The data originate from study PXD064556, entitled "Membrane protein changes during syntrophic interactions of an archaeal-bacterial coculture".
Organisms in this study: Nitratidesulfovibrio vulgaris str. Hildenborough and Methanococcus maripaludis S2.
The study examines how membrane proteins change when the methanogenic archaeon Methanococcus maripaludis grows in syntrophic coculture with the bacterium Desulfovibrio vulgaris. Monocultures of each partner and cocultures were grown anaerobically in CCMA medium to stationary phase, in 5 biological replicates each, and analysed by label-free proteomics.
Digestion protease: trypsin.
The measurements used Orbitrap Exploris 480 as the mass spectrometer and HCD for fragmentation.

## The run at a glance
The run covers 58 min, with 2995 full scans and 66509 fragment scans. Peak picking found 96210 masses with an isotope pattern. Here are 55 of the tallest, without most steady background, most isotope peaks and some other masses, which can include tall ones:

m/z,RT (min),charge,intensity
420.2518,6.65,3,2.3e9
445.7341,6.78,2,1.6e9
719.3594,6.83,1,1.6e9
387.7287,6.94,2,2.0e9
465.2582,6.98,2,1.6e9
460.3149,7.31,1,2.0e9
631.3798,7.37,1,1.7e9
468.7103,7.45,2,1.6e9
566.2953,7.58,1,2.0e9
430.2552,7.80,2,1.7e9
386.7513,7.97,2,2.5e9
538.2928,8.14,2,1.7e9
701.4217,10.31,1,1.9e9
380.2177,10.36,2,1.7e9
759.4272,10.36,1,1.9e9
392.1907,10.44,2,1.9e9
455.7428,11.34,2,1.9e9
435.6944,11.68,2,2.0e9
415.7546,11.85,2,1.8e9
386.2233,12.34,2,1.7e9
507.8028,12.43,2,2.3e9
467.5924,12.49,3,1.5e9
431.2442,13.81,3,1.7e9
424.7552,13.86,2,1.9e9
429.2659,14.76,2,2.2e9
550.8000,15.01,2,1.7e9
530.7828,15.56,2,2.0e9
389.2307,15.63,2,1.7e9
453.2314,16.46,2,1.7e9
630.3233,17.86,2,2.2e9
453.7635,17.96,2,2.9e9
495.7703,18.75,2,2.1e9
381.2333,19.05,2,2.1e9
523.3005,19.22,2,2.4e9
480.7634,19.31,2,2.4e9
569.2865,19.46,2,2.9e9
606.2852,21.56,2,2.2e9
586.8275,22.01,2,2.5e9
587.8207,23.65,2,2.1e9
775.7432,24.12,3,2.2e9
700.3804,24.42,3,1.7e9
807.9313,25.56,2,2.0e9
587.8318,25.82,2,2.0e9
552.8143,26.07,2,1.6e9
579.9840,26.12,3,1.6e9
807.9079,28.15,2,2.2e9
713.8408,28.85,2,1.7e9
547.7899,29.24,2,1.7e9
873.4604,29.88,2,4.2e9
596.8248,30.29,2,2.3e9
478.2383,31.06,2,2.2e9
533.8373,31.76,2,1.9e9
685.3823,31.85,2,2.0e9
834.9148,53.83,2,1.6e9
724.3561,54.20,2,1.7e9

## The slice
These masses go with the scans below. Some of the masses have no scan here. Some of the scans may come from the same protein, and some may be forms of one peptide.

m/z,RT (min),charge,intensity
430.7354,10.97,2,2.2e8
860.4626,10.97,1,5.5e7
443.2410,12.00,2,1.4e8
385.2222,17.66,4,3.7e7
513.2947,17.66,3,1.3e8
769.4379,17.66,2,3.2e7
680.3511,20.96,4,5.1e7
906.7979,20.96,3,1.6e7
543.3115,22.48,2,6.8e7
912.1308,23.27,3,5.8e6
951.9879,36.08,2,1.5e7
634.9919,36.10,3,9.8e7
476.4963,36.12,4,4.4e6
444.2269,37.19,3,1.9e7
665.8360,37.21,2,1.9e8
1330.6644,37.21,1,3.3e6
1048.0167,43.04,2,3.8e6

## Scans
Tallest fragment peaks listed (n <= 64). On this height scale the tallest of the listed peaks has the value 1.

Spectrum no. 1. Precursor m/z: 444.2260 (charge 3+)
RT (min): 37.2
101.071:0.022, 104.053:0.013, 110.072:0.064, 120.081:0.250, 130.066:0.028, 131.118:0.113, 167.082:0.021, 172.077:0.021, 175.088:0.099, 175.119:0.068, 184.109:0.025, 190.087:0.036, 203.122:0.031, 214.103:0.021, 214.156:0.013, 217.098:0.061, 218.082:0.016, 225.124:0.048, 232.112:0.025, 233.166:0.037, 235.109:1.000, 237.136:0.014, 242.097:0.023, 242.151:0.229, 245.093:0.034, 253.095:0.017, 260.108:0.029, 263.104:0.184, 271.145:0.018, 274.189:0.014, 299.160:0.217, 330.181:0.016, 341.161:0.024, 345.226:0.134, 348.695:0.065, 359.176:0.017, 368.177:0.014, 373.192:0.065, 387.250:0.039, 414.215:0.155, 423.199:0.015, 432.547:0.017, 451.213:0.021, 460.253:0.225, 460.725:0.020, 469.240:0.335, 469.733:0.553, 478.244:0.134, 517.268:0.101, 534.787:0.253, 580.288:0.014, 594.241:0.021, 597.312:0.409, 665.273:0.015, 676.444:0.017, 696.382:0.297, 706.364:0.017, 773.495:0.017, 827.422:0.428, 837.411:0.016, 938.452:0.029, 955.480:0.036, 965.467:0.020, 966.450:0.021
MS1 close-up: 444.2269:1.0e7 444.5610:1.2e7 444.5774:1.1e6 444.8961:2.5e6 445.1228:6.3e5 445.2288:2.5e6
Best candidate: DFLQMVHDAVR
Probability: 0.99
From: 2-amino-3,7-dideoxy-D-threo-hept-6-ulosonate synthase (DVU_0460, Q72EV8, Nitratidesulfovibrio vulgaris)
Assignments:
mz,ion
175.119,y1
274.189,y2
345.226,y3
460.253,y4
597.312,y5
299.160,y5++
696.382,y6
348.695,y6++
827.422,y7
414.215,y7++
955.480,y8
478.244,y8++
534.787,y9++
263.104,b2
580.288,y5-NH3
938.452,y8-NH3
469.240,y8-H2O++
469.733,y8-NH3++
245.093,b2-H2O
235.109,a2
214.156,int LQ-CO
232.112,int QM-CO
237.136,int VH
242.151,int LQ
253.095,int HD
260.108,int QM
359.176,int QMV
368.177,int MVH
373.192,int LQM
423.199,int VHDA
101.071,immonium Q
104.053,immonium M
110.072,immonium H
120.081,immonium F

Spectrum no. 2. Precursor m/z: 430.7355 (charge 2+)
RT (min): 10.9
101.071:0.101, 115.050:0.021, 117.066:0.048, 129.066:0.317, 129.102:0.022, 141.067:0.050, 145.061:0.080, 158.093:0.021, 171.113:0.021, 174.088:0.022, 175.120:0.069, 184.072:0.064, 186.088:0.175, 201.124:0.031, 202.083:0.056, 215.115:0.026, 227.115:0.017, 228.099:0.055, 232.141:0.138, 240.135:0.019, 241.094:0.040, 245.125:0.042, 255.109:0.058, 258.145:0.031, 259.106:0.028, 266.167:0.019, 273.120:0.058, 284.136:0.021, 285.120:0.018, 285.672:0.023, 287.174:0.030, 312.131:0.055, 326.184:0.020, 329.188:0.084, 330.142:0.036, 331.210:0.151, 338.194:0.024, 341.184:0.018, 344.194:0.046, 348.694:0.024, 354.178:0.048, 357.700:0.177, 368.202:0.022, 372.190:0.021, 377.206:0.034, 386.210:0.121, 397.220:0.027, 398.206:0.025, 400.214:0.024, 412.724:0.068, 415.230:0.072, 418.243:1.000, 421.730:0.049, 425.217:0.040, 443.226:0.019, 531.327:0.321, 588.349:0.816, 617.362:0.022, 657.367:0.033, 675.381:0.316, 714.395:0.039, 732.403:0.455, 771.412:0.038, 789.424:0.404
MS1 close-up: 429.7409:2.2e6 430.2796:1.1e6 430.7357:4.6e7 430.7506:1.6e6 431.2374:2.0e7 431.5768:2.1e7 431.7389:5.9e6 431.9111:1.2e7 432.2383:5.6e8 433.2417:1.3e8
Best candidate: AGGSGLSVGR
Probability: 0.99
From: 2-amino-3,7-dideoxy-D-threo-hept-6-ulosonate synthase (DVU_0460, Q72EV8, Nitratidesulfovibrio vulgaris)
Assignments:
mz,ion
175.120,y1
232.141,y2
331.210,y3
418.243,y4
531.327,y5
266.167,y5++
588.349,y6
675.381,y7
338.194,y7++
732.403,y8
789.424,y9
129.066,b2
186.088,b3
273.120,b4
330.142,b5
443.226,b6
215.115,y2-NH3
285.672,y6-H2O++
657.367,y7-H2O
329.188,y7-H2O++
714.395,y8-H2O
357.700,y8-H2O++
771.412,y9-H2O
386.210,y9-H2O++
255.109,b4-H2O
312.131,b5-H2O
425.217,b6-H2O
101.071,a2
158.093,a3
245.125,a4
415.230,a6
421.730,prec-H2O++
115.050,int GG
117.066,int GS-CO
145.061,int GS
171.113,int GL
184.072,int GGS-H2O
201.124,int LS
202.083,int GGS
240.135,int SGL-H2O
258.145,int SGL
259.106,int GGSG

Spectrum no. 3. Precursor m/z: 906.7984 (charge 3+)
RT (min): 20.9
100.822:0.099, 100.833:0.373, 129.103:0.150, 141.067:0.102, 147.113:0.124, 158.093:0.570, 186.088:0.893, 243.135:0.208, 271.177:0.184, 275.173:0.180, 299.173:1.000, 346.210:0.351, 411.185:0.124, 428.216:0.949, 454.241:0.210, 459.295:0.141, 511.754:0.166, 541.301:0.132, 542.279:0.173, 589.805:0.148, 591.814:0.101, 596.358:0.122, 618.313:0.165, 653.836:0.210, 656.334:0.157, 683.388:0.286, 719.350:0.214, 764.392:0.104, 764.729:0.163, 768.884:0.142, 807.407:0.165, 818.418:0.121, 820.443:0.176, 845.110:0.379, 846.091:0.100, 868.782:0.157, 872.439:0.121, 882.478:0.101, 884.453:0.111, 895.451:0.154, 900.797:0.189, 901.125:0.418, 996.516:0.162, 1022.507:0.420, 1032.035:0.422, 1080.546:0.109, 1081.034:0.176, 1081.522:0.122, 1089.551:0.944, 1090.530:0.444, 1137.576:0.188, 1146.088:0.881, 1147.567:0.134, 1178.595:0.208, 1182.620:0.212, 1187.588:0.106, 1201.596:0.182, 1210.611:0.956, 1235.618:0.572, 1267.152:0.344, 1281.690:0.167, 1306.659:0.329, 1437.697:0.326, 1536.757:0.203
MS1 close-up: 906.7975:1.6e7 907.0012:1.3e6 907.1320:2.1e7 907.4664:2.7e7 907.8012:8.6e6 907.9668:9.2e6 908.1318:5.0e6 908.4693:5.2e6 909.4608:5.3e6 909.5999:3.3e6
Best candidate: NALEIDANNKVVMAGGVDSHSHIAGAK
Probability: 0.99
From: Tungsten containing formylmethanofuran dehydrogenase, subunit A (fwdA, Q6LXU8, Methanococcus maripaludis)
Assignments:
mz,ion
147.113,y1
275.173,y3
346.210,y4
459.295,y5
596.358,y6
683.388,y7
820.443,y8
454.241,y9++
1022.507,y10
511.754,y10++
1178.595,y12
589.805,y12++
1235.618,y13
618.313,y13++
1306.659,y14
653.836,y14++
1437.697,y15
719.350,y15++
1536.757,y16
768.884,y16++
818.418,y17++
882.478,y18++
996.516,y20++
1032.035,y21++
1089.551,y22++
1146.088,y23++
1210.611,y24++
807.407,y24+++
1267.152,y25++
868.782,y26+++
186.088,b2
299.173,b3
428.216,b4
541.301,b5
656.334,b6
542.279,b10++
1182.620,b11
591.814,b11++
1281.690,b12
129.103,y1-H2O
1080.546,y22-H2O++
1081.034,y22-NH3++
1137.576,y23-NH3++
1201.596,y24-H2O++
411.185,b4-NH3
158.093,a2
271.177,a3
900.797,prec-H2O+++
901.125,prec-NH3+++
243.135,int LE

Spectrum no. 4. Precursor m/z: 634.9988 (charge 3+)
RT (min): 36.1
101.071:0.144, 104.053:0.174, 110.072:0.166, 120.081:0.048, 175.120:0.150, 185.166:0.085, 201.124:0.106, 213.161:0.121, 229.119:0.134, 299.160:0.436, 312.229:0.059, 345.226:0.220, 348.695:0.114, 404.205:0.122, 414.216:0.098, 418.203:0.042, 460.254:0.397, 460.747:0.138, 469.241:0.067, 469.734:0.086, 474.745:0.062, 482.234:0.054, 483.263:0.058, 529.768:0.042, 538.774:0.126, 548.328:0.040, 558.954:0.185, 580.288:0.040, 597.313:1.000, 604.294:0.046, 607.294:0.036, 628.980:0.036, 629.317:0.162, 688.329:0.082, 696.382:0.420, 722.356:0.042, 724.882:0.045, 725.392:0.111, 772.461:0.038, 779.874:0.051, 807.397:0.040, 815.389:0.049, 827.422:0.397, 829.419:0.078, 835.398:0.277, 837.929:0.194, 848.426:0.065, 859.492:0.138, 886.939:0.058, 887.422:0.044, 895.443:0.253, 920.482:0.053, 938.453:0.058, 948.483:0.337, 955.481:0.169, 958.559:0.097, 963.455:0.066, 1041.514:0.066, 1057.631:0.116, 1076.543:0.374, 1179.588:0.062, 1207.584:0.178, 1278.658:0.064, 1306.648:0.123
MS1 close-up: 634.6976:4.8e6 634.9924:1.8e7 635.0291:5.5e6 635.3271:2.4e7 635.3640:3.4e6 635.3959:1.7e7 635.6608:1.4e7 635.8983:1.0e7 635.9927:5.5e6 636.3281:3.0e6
Against scan 1, the neutral mass is about 572.32 Da heavier. The peaks in common include that scan's y4, y5, y5++, y6, y6++, y7, y7++ and y8.
Best candidate: LDSTRDFLQMVHDAVR
Probability: 0.90
From: 2-amino-3,7-dideoxy-D-threo-hept-6-ulosonate synthase (DVU_0460, Q72EV8, Nitratidesulfovibrio vulgaris)
Assignments:
mz,ion
175.120,y1
345.226,y3
460.254,y4
597.313,y5
299.160,y5++
696.382,y6
348.695,y6++
827.422,y7
414.216,y7++
955.481,y8
837.929,y14++
558.954,y14+++
895.443,y15++
229.119,b2
688.329,b6
835.398,b7
418.203,b7++
948.483,b8
474.745,b8++
1076.543,b9
538.774,b9++
1207.584,b10
604.294,b10++
1306.648,b11
722.356,b12++
779.874,b13++
815.389,b14++
580.288,y5-NH3
938.453,y8-NH3
469.241,y8-H2O++
469.734,y8-NH3++
829.419,y14-NH3++
529.768,b9-H2O++
201.124,a2
920.482,a8
1179.588,a10
1278.658,a11
629.317,prec-NH3+++
101.071,immonium Q
104.053,immonium M
110.072,immonium H
120.081,immonium F
Another precursor seems to contribute: IVVVSAIDNLVK, 2+, precursor 635.40. Ions: b2 213.161, b3 312.229, y7 772.461, y8 859.492, y9 958.559, y10 1057.631

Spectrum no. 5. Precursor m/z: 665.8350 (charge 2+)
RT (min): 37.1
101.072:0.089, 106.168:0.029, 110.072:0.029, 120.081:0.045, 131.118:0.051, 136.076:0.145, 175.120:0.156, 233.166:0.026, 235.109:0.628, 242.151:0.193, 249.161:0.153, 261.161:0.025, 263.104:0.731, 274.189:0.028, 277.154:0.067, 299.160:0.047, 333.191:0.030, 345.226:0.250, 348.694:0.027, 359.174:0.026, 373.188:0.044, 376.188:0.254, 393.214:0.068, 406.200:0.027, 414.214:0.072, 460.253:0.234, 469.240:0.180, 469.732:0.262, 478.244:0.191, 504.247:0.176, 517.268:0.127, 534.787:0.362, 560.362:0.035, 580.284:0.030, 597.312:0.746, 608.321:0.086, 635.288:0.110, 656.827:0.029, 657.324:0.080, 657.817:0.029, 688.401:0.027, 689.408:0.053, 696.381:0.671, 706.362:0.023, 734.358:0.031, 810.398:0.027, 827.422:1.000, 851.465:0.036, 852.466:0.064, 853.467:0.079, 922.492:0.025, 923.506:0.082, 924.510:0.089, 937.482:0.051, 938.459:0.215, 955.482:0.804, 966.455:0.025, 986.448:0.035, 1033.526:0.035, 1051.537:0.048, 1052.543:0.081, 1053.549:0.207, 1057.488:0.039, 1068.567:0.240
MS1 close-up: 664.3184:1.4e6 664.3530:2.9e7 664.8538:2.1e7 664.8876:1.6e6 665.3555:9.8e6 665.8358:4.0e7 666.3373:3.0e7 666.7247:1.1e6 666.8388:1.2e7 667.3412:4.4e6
The same neutral mass as scan 1, at another charge and at about the same time. The peaks in common include that scan's y5++, y6, y6++, y7, y7++, y8, y8++ and y9++.
Best candidate: DFLQMVHDAVR
Probability: 0.99
From: 2-amino-3,7-dideoxy-D-threo-hept-6-ulosonate synthase (DVU_0460, Q72EV8, Nitratidesulfovibrio vulgaris)
Assignments:
mz,ion
175.120,y1
274.189,y2
345.226,y3
460.253,y4
597.312,y5
299.160,y5++
696.381,y6
348.694,y6++
827.422,y7
414.214,y7++
955.482,y8
478.244,y8++
1068.567,y9
534.787,y9++
608.321,y10++
263.104,b2
376.188,b3
504.247,b4
635.288,b5
734.358,b6
986.448,b8
1057.488,b9
580.284,y5-NH3
810.398,y7-NH3
938.459,y8-NH3
469.240,y8-H2O++
469.732,y8-NH3++
1051.537,y9-NH3
235.109,a2
706.362,a6
656.827,prec-H2O++
657.324,prec-NH3++
233.166,int FL-CO
242.151,int LQ
261.161,int FL
359.174,int QMV
101.072,immonium Q
110.072,immonium H
120.081,immonium F
Another precursor seems to contribute: YLEAYEILTGR, 2+, precursor 664.35. Ions: b2 277.154, y3 333.191, b3 406.200, y6 688.401, y7 851.465

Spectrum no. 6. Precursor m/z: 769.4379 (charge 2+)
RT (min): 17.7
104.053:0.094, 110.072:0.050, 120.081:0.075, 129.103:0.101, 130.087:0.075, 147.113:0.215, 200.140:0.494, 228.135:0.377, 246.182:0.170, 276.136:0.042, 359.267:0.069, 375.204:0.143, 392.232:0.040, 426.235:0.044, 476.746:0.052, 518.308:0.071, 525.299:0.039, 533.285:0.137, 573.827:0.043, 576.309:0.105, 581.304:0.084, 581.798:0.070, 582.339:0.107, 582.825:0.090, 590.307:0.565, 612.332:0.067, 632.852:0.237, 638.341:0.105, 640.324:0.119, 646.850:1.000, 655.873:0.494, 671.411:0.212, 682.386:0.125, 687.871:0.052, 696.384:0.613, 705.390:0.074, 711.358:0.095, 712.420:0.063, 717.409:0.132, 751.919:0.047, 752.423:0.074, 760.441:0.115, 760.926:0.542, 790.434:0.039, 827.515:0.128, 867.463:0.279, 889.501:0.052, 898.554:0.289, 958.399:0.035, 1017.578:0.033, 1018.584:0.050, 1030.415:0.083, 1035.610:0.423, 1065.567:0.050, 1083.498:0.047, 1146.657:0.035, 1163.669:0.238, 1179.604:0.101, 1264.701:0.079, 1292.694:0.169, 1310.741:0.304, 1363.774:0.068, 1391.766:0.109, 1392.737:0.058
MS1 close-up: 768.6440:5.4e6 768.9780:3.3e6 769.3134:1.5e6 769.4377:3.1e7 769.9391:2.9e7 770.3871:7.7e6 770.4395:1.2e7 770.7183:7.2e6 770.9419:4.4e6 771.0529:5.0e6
Best candidate: NIFQHARPSQLVK
Probability: 0.99
From: 2-amino-3,7-dideoxy-D-threo-hept-6-ulosonate synthase (DVU_0460, Q72EV8, Nitratidesulfovibrio vulgaris)
Assignments:
mz,ion
147.113,y1
246.182,y2
359.267,y3
671.411,y6
827.515,y7
898.554,y8
1035.610,y9
518.308,y9++
1163.669,y10
582.339,y10++
1310.741,y11
655.873,y11++
712.420,y12++
228.135,b2
375.204,b3
640.324,b5
711.358,b6
867.463,b7
1179.604,b10
590.307,b10++
1292.694,b11
646.850,b11++
1391.766,b12
696.384,b12++
129.103,y1-H2O
130.087,y1-NH3
1018.584,y9-NH3
573.827,y10-NH3++
581.304,b10-H2O++
581.798,b10-NH3++
638.341,b11-NH3++
687.871,b12-NH3++
200.140,a2
612.332,a5
1264.701,a11
1363.774,a12
760.926,prec-NH3++
276.136,int FQ
426.235,int PSQL
110.072,immonium H
120.081,immonium F

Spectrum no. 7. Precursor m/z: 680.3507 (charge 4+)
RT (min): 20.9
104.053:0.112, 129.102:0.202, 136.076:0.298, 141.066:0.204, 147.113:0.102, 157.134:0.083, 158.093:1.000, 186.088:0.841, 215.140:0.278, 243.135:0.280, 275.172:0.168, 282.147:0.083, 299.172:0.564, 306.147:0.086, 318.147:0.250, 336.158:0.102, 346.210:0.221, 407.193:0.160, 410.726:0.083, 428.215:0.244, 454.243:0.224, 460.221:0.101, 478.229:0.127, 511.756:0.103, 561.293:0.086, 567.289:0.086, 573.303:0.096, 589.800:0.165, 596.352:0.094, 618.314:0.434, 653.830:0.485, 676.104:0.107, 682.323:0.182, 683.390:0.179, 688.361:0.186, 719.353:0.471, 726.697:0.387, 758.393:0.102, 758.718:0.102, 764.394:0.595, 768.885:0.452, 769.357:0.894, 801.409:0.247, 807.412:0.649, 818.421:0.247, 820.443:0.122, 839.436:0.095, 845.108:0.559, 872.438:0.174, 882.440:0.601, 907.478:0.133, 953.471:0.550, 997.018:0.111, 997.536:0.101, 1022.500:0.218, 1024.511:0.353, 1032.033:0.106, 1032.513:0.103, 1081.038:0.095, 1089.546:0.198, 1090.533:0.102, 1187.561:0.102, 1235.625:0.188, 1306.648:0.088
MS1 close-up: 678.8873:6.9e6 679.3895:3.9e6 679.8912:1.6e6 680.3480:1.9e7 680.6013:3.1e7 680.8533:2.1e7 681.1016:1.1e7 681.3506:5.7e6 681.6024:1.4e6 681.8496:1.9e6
Same neutral mass as scan 3, at another charge and at about the same time. Recurring here: scan 3's y14, y14++, y15++, y16++, y17++, y21++, y22++ and y24+++.
Best candidate: NALEIDANNKVVMAGGVDSHSHIAGAK
Probability: 0.99
From: Tungsten containing formylmethanofuran dehydrogenase, subunit A (fwdA, Q6LXU8, Methanococcus maripaludis)
Assignments:
mz,ion
147.113,y1
275.172,y3
346.210,y4
596.352,y6
683.390,y7
820.443,y8
410.726,y8++
907.478,y9
454.243,y9++
1022.500,y10
511.756,y10++
561.293,y11++
589.800,y12++
1235.625,y13
618.314,y13++
1306.648,y14
653.830,y14++
719.353,y15++
768.885,y16++
818.421,y17++
1032.033,y21++
688.361,y21+++
1089.546,y22++
726.697,y22+++
764.394,y23+++
807.412,y24+++
845.108,y25+++
186.088,b2
299.172,b3
428.215,b4
129.102,y1-H2O
1081.038,y22-NH3++
282.147,b3-NH3
158.093,a2
215.140,int LE-CO
243.135,int LE
104.053,immonium M

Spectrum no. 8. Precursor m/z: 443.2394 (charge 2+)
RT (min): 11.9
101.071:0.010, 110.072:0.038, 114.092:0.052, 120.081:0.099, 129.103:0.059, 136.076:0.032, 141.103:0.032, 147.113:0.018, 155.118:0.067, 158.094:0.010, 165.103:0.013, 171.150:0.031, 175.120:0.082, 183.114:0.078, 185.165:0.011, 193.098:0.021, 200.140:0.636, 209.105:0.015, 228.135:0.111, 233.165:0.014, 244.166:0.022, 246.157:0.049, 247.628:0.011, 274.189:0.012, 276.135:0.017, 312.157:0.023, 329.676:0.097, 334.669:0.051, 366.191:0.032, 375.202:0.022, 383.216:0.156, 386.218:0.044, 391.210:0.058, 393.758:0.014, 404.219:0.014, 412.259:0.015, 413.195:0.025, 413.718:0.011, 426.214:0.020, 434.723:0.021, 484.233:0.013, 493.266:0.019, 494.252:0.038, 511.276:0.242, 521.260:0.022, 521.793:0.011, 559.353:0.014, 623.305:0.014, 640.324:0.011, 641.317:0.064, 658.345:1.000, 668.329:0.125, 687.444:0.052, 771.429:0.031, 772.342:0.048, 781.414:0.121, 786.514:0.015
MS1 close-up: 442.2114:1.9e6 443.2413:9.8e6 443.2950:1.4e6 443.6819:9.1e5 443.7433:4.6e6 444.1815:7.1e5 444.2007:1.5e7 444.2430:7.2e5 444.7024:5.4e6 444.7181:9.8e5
Relative to scan 6, this peptide measures about 652.40 Da lighter. Shared peaks include scan 6's b2, b3 and b5. Shifted by that mass: scan 6's y7 to 175.120 (y1 here), y8 to 246.157 (y2 here), y9 to 383.216 (y3 here), y10 to 511.276 (y4 here), y11 to 658.345 (y5 here).
Best candidate: NIFQHAR
Probability: 0.99
From: 2-amino-3,7-dideoxy-D-threo-hept-6-ulosonate synthase (DVU_0460, Q72EV8, Nitratidesulfovibrio vulgaris)
Assignments:
mz,ion
175.120,y1
246.157,y2
383.216,y3
511.276,y4
658.345,y5
329.676,y5++
771.429,y6
386.218,y6++
228.135,b2
375.202,b3
640.324,b5
158.094,y1-NH3
366.191,y3-NH3
493.266,y4-H2O
494.252,y4-NH3
247.628,y4-NH3++
641.317,y5-NH3
200.140,a2
434.723,prec-NH3++
209.105,int HA
276.135,int FQ
413.195,int FQH
484.233,int FQHA
101.071,immonium Q
110.072,immonium H
120.081,immonium F

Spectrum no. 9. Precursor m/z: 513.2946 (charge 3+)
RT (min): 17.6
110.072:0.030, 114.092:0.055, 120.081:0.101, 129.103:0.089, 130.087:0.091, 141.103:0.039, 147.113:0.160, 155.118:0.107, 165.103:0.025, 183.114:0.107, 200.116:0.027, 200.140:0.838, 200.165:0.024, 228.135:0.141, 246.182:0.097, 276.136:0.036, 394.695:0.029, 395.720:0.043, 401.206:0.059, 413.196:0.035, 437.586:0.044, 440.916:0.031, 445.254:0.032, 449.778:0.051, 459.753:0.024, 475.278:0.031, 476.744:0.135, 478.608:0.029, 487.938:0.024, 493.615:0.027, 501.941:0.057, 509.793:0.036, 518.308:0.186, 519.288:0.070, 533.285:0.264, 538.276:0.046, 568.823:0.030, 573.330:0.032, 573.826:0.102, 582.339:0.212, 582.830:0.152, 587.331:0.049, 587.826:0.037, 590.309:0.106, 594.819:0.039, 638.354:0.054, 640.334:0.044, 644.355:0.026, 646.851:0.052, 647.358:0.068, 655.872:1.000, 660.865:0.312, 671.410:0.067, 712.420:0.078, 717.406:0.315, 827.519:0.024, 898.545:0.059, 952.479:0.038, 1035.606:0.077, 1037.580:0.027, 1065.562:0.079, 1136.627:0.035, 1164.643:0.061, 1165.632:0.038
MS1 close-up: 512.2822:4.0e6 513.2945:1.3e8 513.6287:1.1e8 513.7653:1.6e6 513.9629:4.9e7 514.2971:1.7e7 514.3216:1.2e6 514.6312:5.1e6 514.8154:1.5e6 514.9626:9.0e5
Same neutral mass as scan 6, at another charge and at about the same time. Shared peaks include that scan's y6, y7, y8, y9, y9++, y10++, y11++ and y12++.
Best candidate: NIFQHARPSQLVK
Probability: 0.99
From: 2-amino-3,7-dideoxy-D-threo-hept-6-ulosonate synthase (DVU_0460, Q72EV8, Nitratidesulfovibrio vulgaris)
Assignments:
mz,ion
147.113,y1
246.182,y2
671.410,y6
827.519,y7
898.545,y8
449.778,y8++
1035.606,y9
518.308,y9++
582.339,y10++
655.872,y11++
437.586,y11+++
712.420,y12++
475.278,y12+++
228.135,b2
590.309,b10++
646.851,b11++
129.103,y1-H2O
130.087,y1-NH3
509.793,y9-NH3++
573.330,y10-H2O++
573.826,y10-NH3++
647.358,y11-NH3++
200.140,a2
276.136,int FQ
413.196,int FQH
110.072,immonium H
120.081,immonium F

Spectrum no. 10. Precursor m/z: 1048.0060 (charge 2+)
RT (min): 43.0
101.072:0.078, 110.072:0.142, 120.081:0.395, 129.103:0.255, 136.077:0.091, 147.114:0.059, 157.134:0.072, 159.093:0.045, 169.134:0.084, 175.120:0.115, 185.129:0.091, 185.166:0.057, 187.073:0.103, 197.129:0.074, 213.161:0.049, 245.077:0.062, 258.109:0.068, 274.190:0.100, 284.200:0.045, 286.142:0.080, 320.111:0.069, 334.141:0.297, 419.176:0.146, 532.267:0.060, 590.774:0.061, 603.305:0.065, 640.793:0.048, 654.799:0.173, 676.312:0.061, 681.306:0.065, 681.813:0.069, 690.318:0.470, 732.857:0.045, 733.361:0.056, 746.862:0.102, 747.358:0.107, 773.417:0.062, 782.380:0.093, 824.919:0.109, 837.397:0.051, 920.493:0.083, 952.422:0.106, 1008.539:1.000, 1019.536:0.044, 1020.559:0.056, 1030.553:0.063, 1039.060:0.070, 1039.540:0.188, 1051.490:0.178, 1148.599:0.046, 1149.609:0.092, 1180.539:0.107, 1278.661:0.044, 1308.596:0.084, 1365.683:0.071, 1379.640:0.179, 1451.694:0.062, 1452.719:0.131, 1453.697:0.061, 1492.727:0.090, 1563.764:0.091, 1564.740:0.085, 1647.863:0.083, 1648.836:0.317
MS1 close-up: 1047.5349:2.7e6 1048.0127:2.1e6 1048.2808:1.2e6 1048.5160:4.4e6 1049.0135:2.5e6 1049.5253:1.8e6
Best candidate: GLVHEDWDVEQAIAIVGED
Probability: 0.99
From: 2-amino-3,7-dideoxy-D-threo-hept-6-ulosonate synthase (DVU_0460, Q72EV8, Nitratidesulfovibrio vulgaris)
Assignments:
mz,ion
320.111,y3
419.176,y4
532.267,y5
603.305,y6
837.397,b7
952.422,b8
1051.490,b9
1180.539,b10
590.774,b10++
1308.596,b11
654.799,b11++
1379.640,b12
690.318,b12++
1492.727,b13
746.862,b13++
1563.764,b14
782.380,b14++
245.077,y2-H2O
681.306,b12-H2O++
681.813,b12-NH3++
284.200,int AIV
286.142,int VGE
101.072,immonium Q
110.072,immonium H
159.093,immonium W
747.358,b13++ 13C
Another precursor seems to contribute: ADFIPVSSEEVFDIQELR, 2+, precursor 1047.53. Ions: y1 175.120, b2 187.073, b3 334.141, y6 773.417, y7 920.493, y9 1148.599

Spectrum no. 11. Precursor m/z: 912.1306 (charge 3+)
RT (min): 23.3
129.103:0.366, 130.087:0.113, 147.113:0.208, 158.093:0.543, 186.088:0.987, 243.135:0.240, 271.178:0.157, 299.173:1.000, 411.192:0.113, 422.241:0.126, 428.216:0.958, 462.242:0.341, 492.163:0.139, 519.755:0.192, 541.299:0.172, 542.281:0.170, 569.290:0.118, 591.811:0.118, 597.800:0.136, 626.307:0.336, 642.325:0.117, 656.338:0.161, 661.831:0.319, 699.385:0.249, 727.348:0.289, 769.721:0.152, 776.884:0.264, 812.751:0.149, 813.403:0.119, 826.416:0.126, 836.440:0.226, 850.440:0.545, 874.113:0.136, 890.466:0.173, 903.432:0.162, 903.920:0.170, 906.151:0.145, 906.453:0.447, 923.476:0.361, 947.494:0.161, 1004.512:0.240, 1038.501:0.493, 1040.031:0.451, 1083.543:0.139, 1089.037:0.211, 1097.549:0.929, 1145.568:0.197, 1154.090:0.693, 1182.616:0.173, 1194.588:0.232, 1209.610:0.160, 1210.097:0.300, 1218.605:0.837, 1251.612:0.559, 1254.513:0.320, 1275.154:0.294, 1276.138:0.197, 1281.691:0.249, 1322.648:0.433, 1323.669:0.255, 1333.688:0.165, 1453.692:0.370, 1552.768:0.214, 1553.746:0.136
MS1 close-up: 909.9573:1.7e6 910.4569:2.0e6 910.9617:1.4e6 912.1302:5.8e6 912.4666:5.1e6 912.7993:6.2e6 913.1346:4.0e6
Relative to scan 7, the neutral mass is about 16.00 Da heavier. The peaks in common include that scan's b2, b3, b4 and y1. Moved by the same mass, divided by the ion's charge: scan 7's y7 to 699.385, y8 to 836.440, y9 to 923.476, y9++ to 462.242, y10 to 1038.501.
Best candidate: NALEIDANNKVVMAGGVDSHSH[+15.9949]IAGAK
Probability: 0.90
Other contenders: NALEIDANNKVVMAGGVDSH[+15.9949]SHIAGAK [0.05]
From: Tungsten containing formylmethanofuran dehydrogenase, subunit A (fwdA, Q6LXU8, Methanococcus maripaludis)
Assignments (best match):
mz,ion
147.113,y1
699.385,y7
836.440,y8
923.476,y9
462.242,y9++
1038.501,y10
519.755,y10++
569.290,y11++
1194.588,y12
597.800,y12++
1251.612,y13
626.307,y13++
1322.648,y14
661.831,y14++
1453.692,y15
1552.768,y16
776.884,y16++
826.416,y17++
890.466,y18++
947.494,y19++
1004.512,y20++
1040.031,y21++
1097.549,y22++
1154.090,y23++
1218.605,y24++
1275.154,y25++
850.440,y25+++
874.113,y26+++
186.088,b2
299.173,b3
428.216,b4
541.299,b5
1083.543,b10
542.281,b10++
1182.616,b11
591.811,b11++
1281.691,b12
906.453,b18++
129.103,y1-H2O
130.087,y1-NH3
1089.037,y22-NH3++
1145.568,y23-NH3++
1209.610,y24-H2O++
1210.097,y24-NH3++
411.192,b4-NH3
158.093,a2
271.178,a3
243.135,int LE

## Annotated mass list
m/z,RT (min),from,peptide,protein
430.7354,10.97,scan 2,AGGSGLSVGR,"2-amino-3,7-dideoxy-D-threo-hept-6-ulosonate synthase (Q72EV8)"
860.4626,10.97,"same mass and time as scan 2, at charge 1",AGGSGLSVGR,"2-amino-3,7-dideoxy-D-threo-hept-6-ulosonate synthase (Q72EV8)"
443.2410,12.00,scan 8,NIFQHAR,"2-amino-3,7-dideoxy-D-threo-hept-6-ulosonate synthase (Q72EV8)"
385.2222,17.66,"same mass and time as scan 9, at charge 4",NIFQHARPSQLVK,"2-amino-3,7-dideoxy-D-threo-hept-6-ulosonate synthase (Q72EV8)"
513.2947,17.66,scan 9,NIFQHARPSQLVK,"2-amino-3,7-dideoxy-D-threo-hept-6-ulosonate synthase (Q72EV8)"
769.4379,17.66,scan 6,NIFQHARPSQLVK,"2-amino-3,7-dideoxy-D-threo-hept-6-ulosonate synthase (Q72EV8)"
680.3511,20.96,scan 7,NALEIDANNKVVMAGGVDSHSHIAGAK,fwdA
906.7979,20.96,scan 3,NALEIDANNKVVMAGGVDSHSHIAGAK,fwdA
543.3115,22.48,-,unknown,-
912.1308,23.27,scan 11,NALEIDANNKVVMAGGVDSHSH[+15.9949]IAGAK (site uncertain),fwdA
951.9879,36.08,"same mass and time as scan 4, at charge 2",LDSTRDFLQMVHDAVR,"2-amino-3,7-dideoxy-D-threo-hept-6-ulosonate synthase (Q72EV8)"
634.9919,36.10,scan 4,LDSTRDFLQMVHDAVR,"2-amino-3,7-dideoxy-D-threo-hept-6-ulosonate synthase (Q72EV8)"
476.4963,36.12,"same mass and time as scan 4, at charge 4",LDSTRDFLQMVHDAVR,"2-amino-3,7-dideoxy-D-threo-hept-6-ulosonate synthase (Q72EV8)"
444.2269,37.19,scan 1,DFLQMVHDAVR,"2-amino-3,7-dideoxy-D-threo-hept-6-ulosonate synthase (Q72EV8)"
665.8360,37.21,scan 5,DFLQMVHDAVR,"2-amino-3,7-dideoxy-D-threo-hept-6-ulosonate synthase (Q72EV8)"
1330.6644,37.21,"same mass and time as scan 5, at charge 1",DFLQMVHDAVR,"2-amino-3,7-dideoxy-D-threo-hept-6-ulosonate synthase (Q72EV8)"
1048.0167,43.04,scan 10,GLVHEDWDVEQAIAIVGED,"2-amino-3,7-dideoxy-D-threo-hept-6-ulosonate synthase (Q72EV8)"

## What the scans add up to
- Scans 1, 2, 4, 5, 6, 8, 9 and 10: 6 peptides of 2-amino-3,7-dideoxy-D-threo-hept-6-ulosonate synthase (DVU_0460, Q72EV8, Nitratidesulfovibrio vulgaris). These scans cover residues 206-244 and 248-266 of its 266 residues.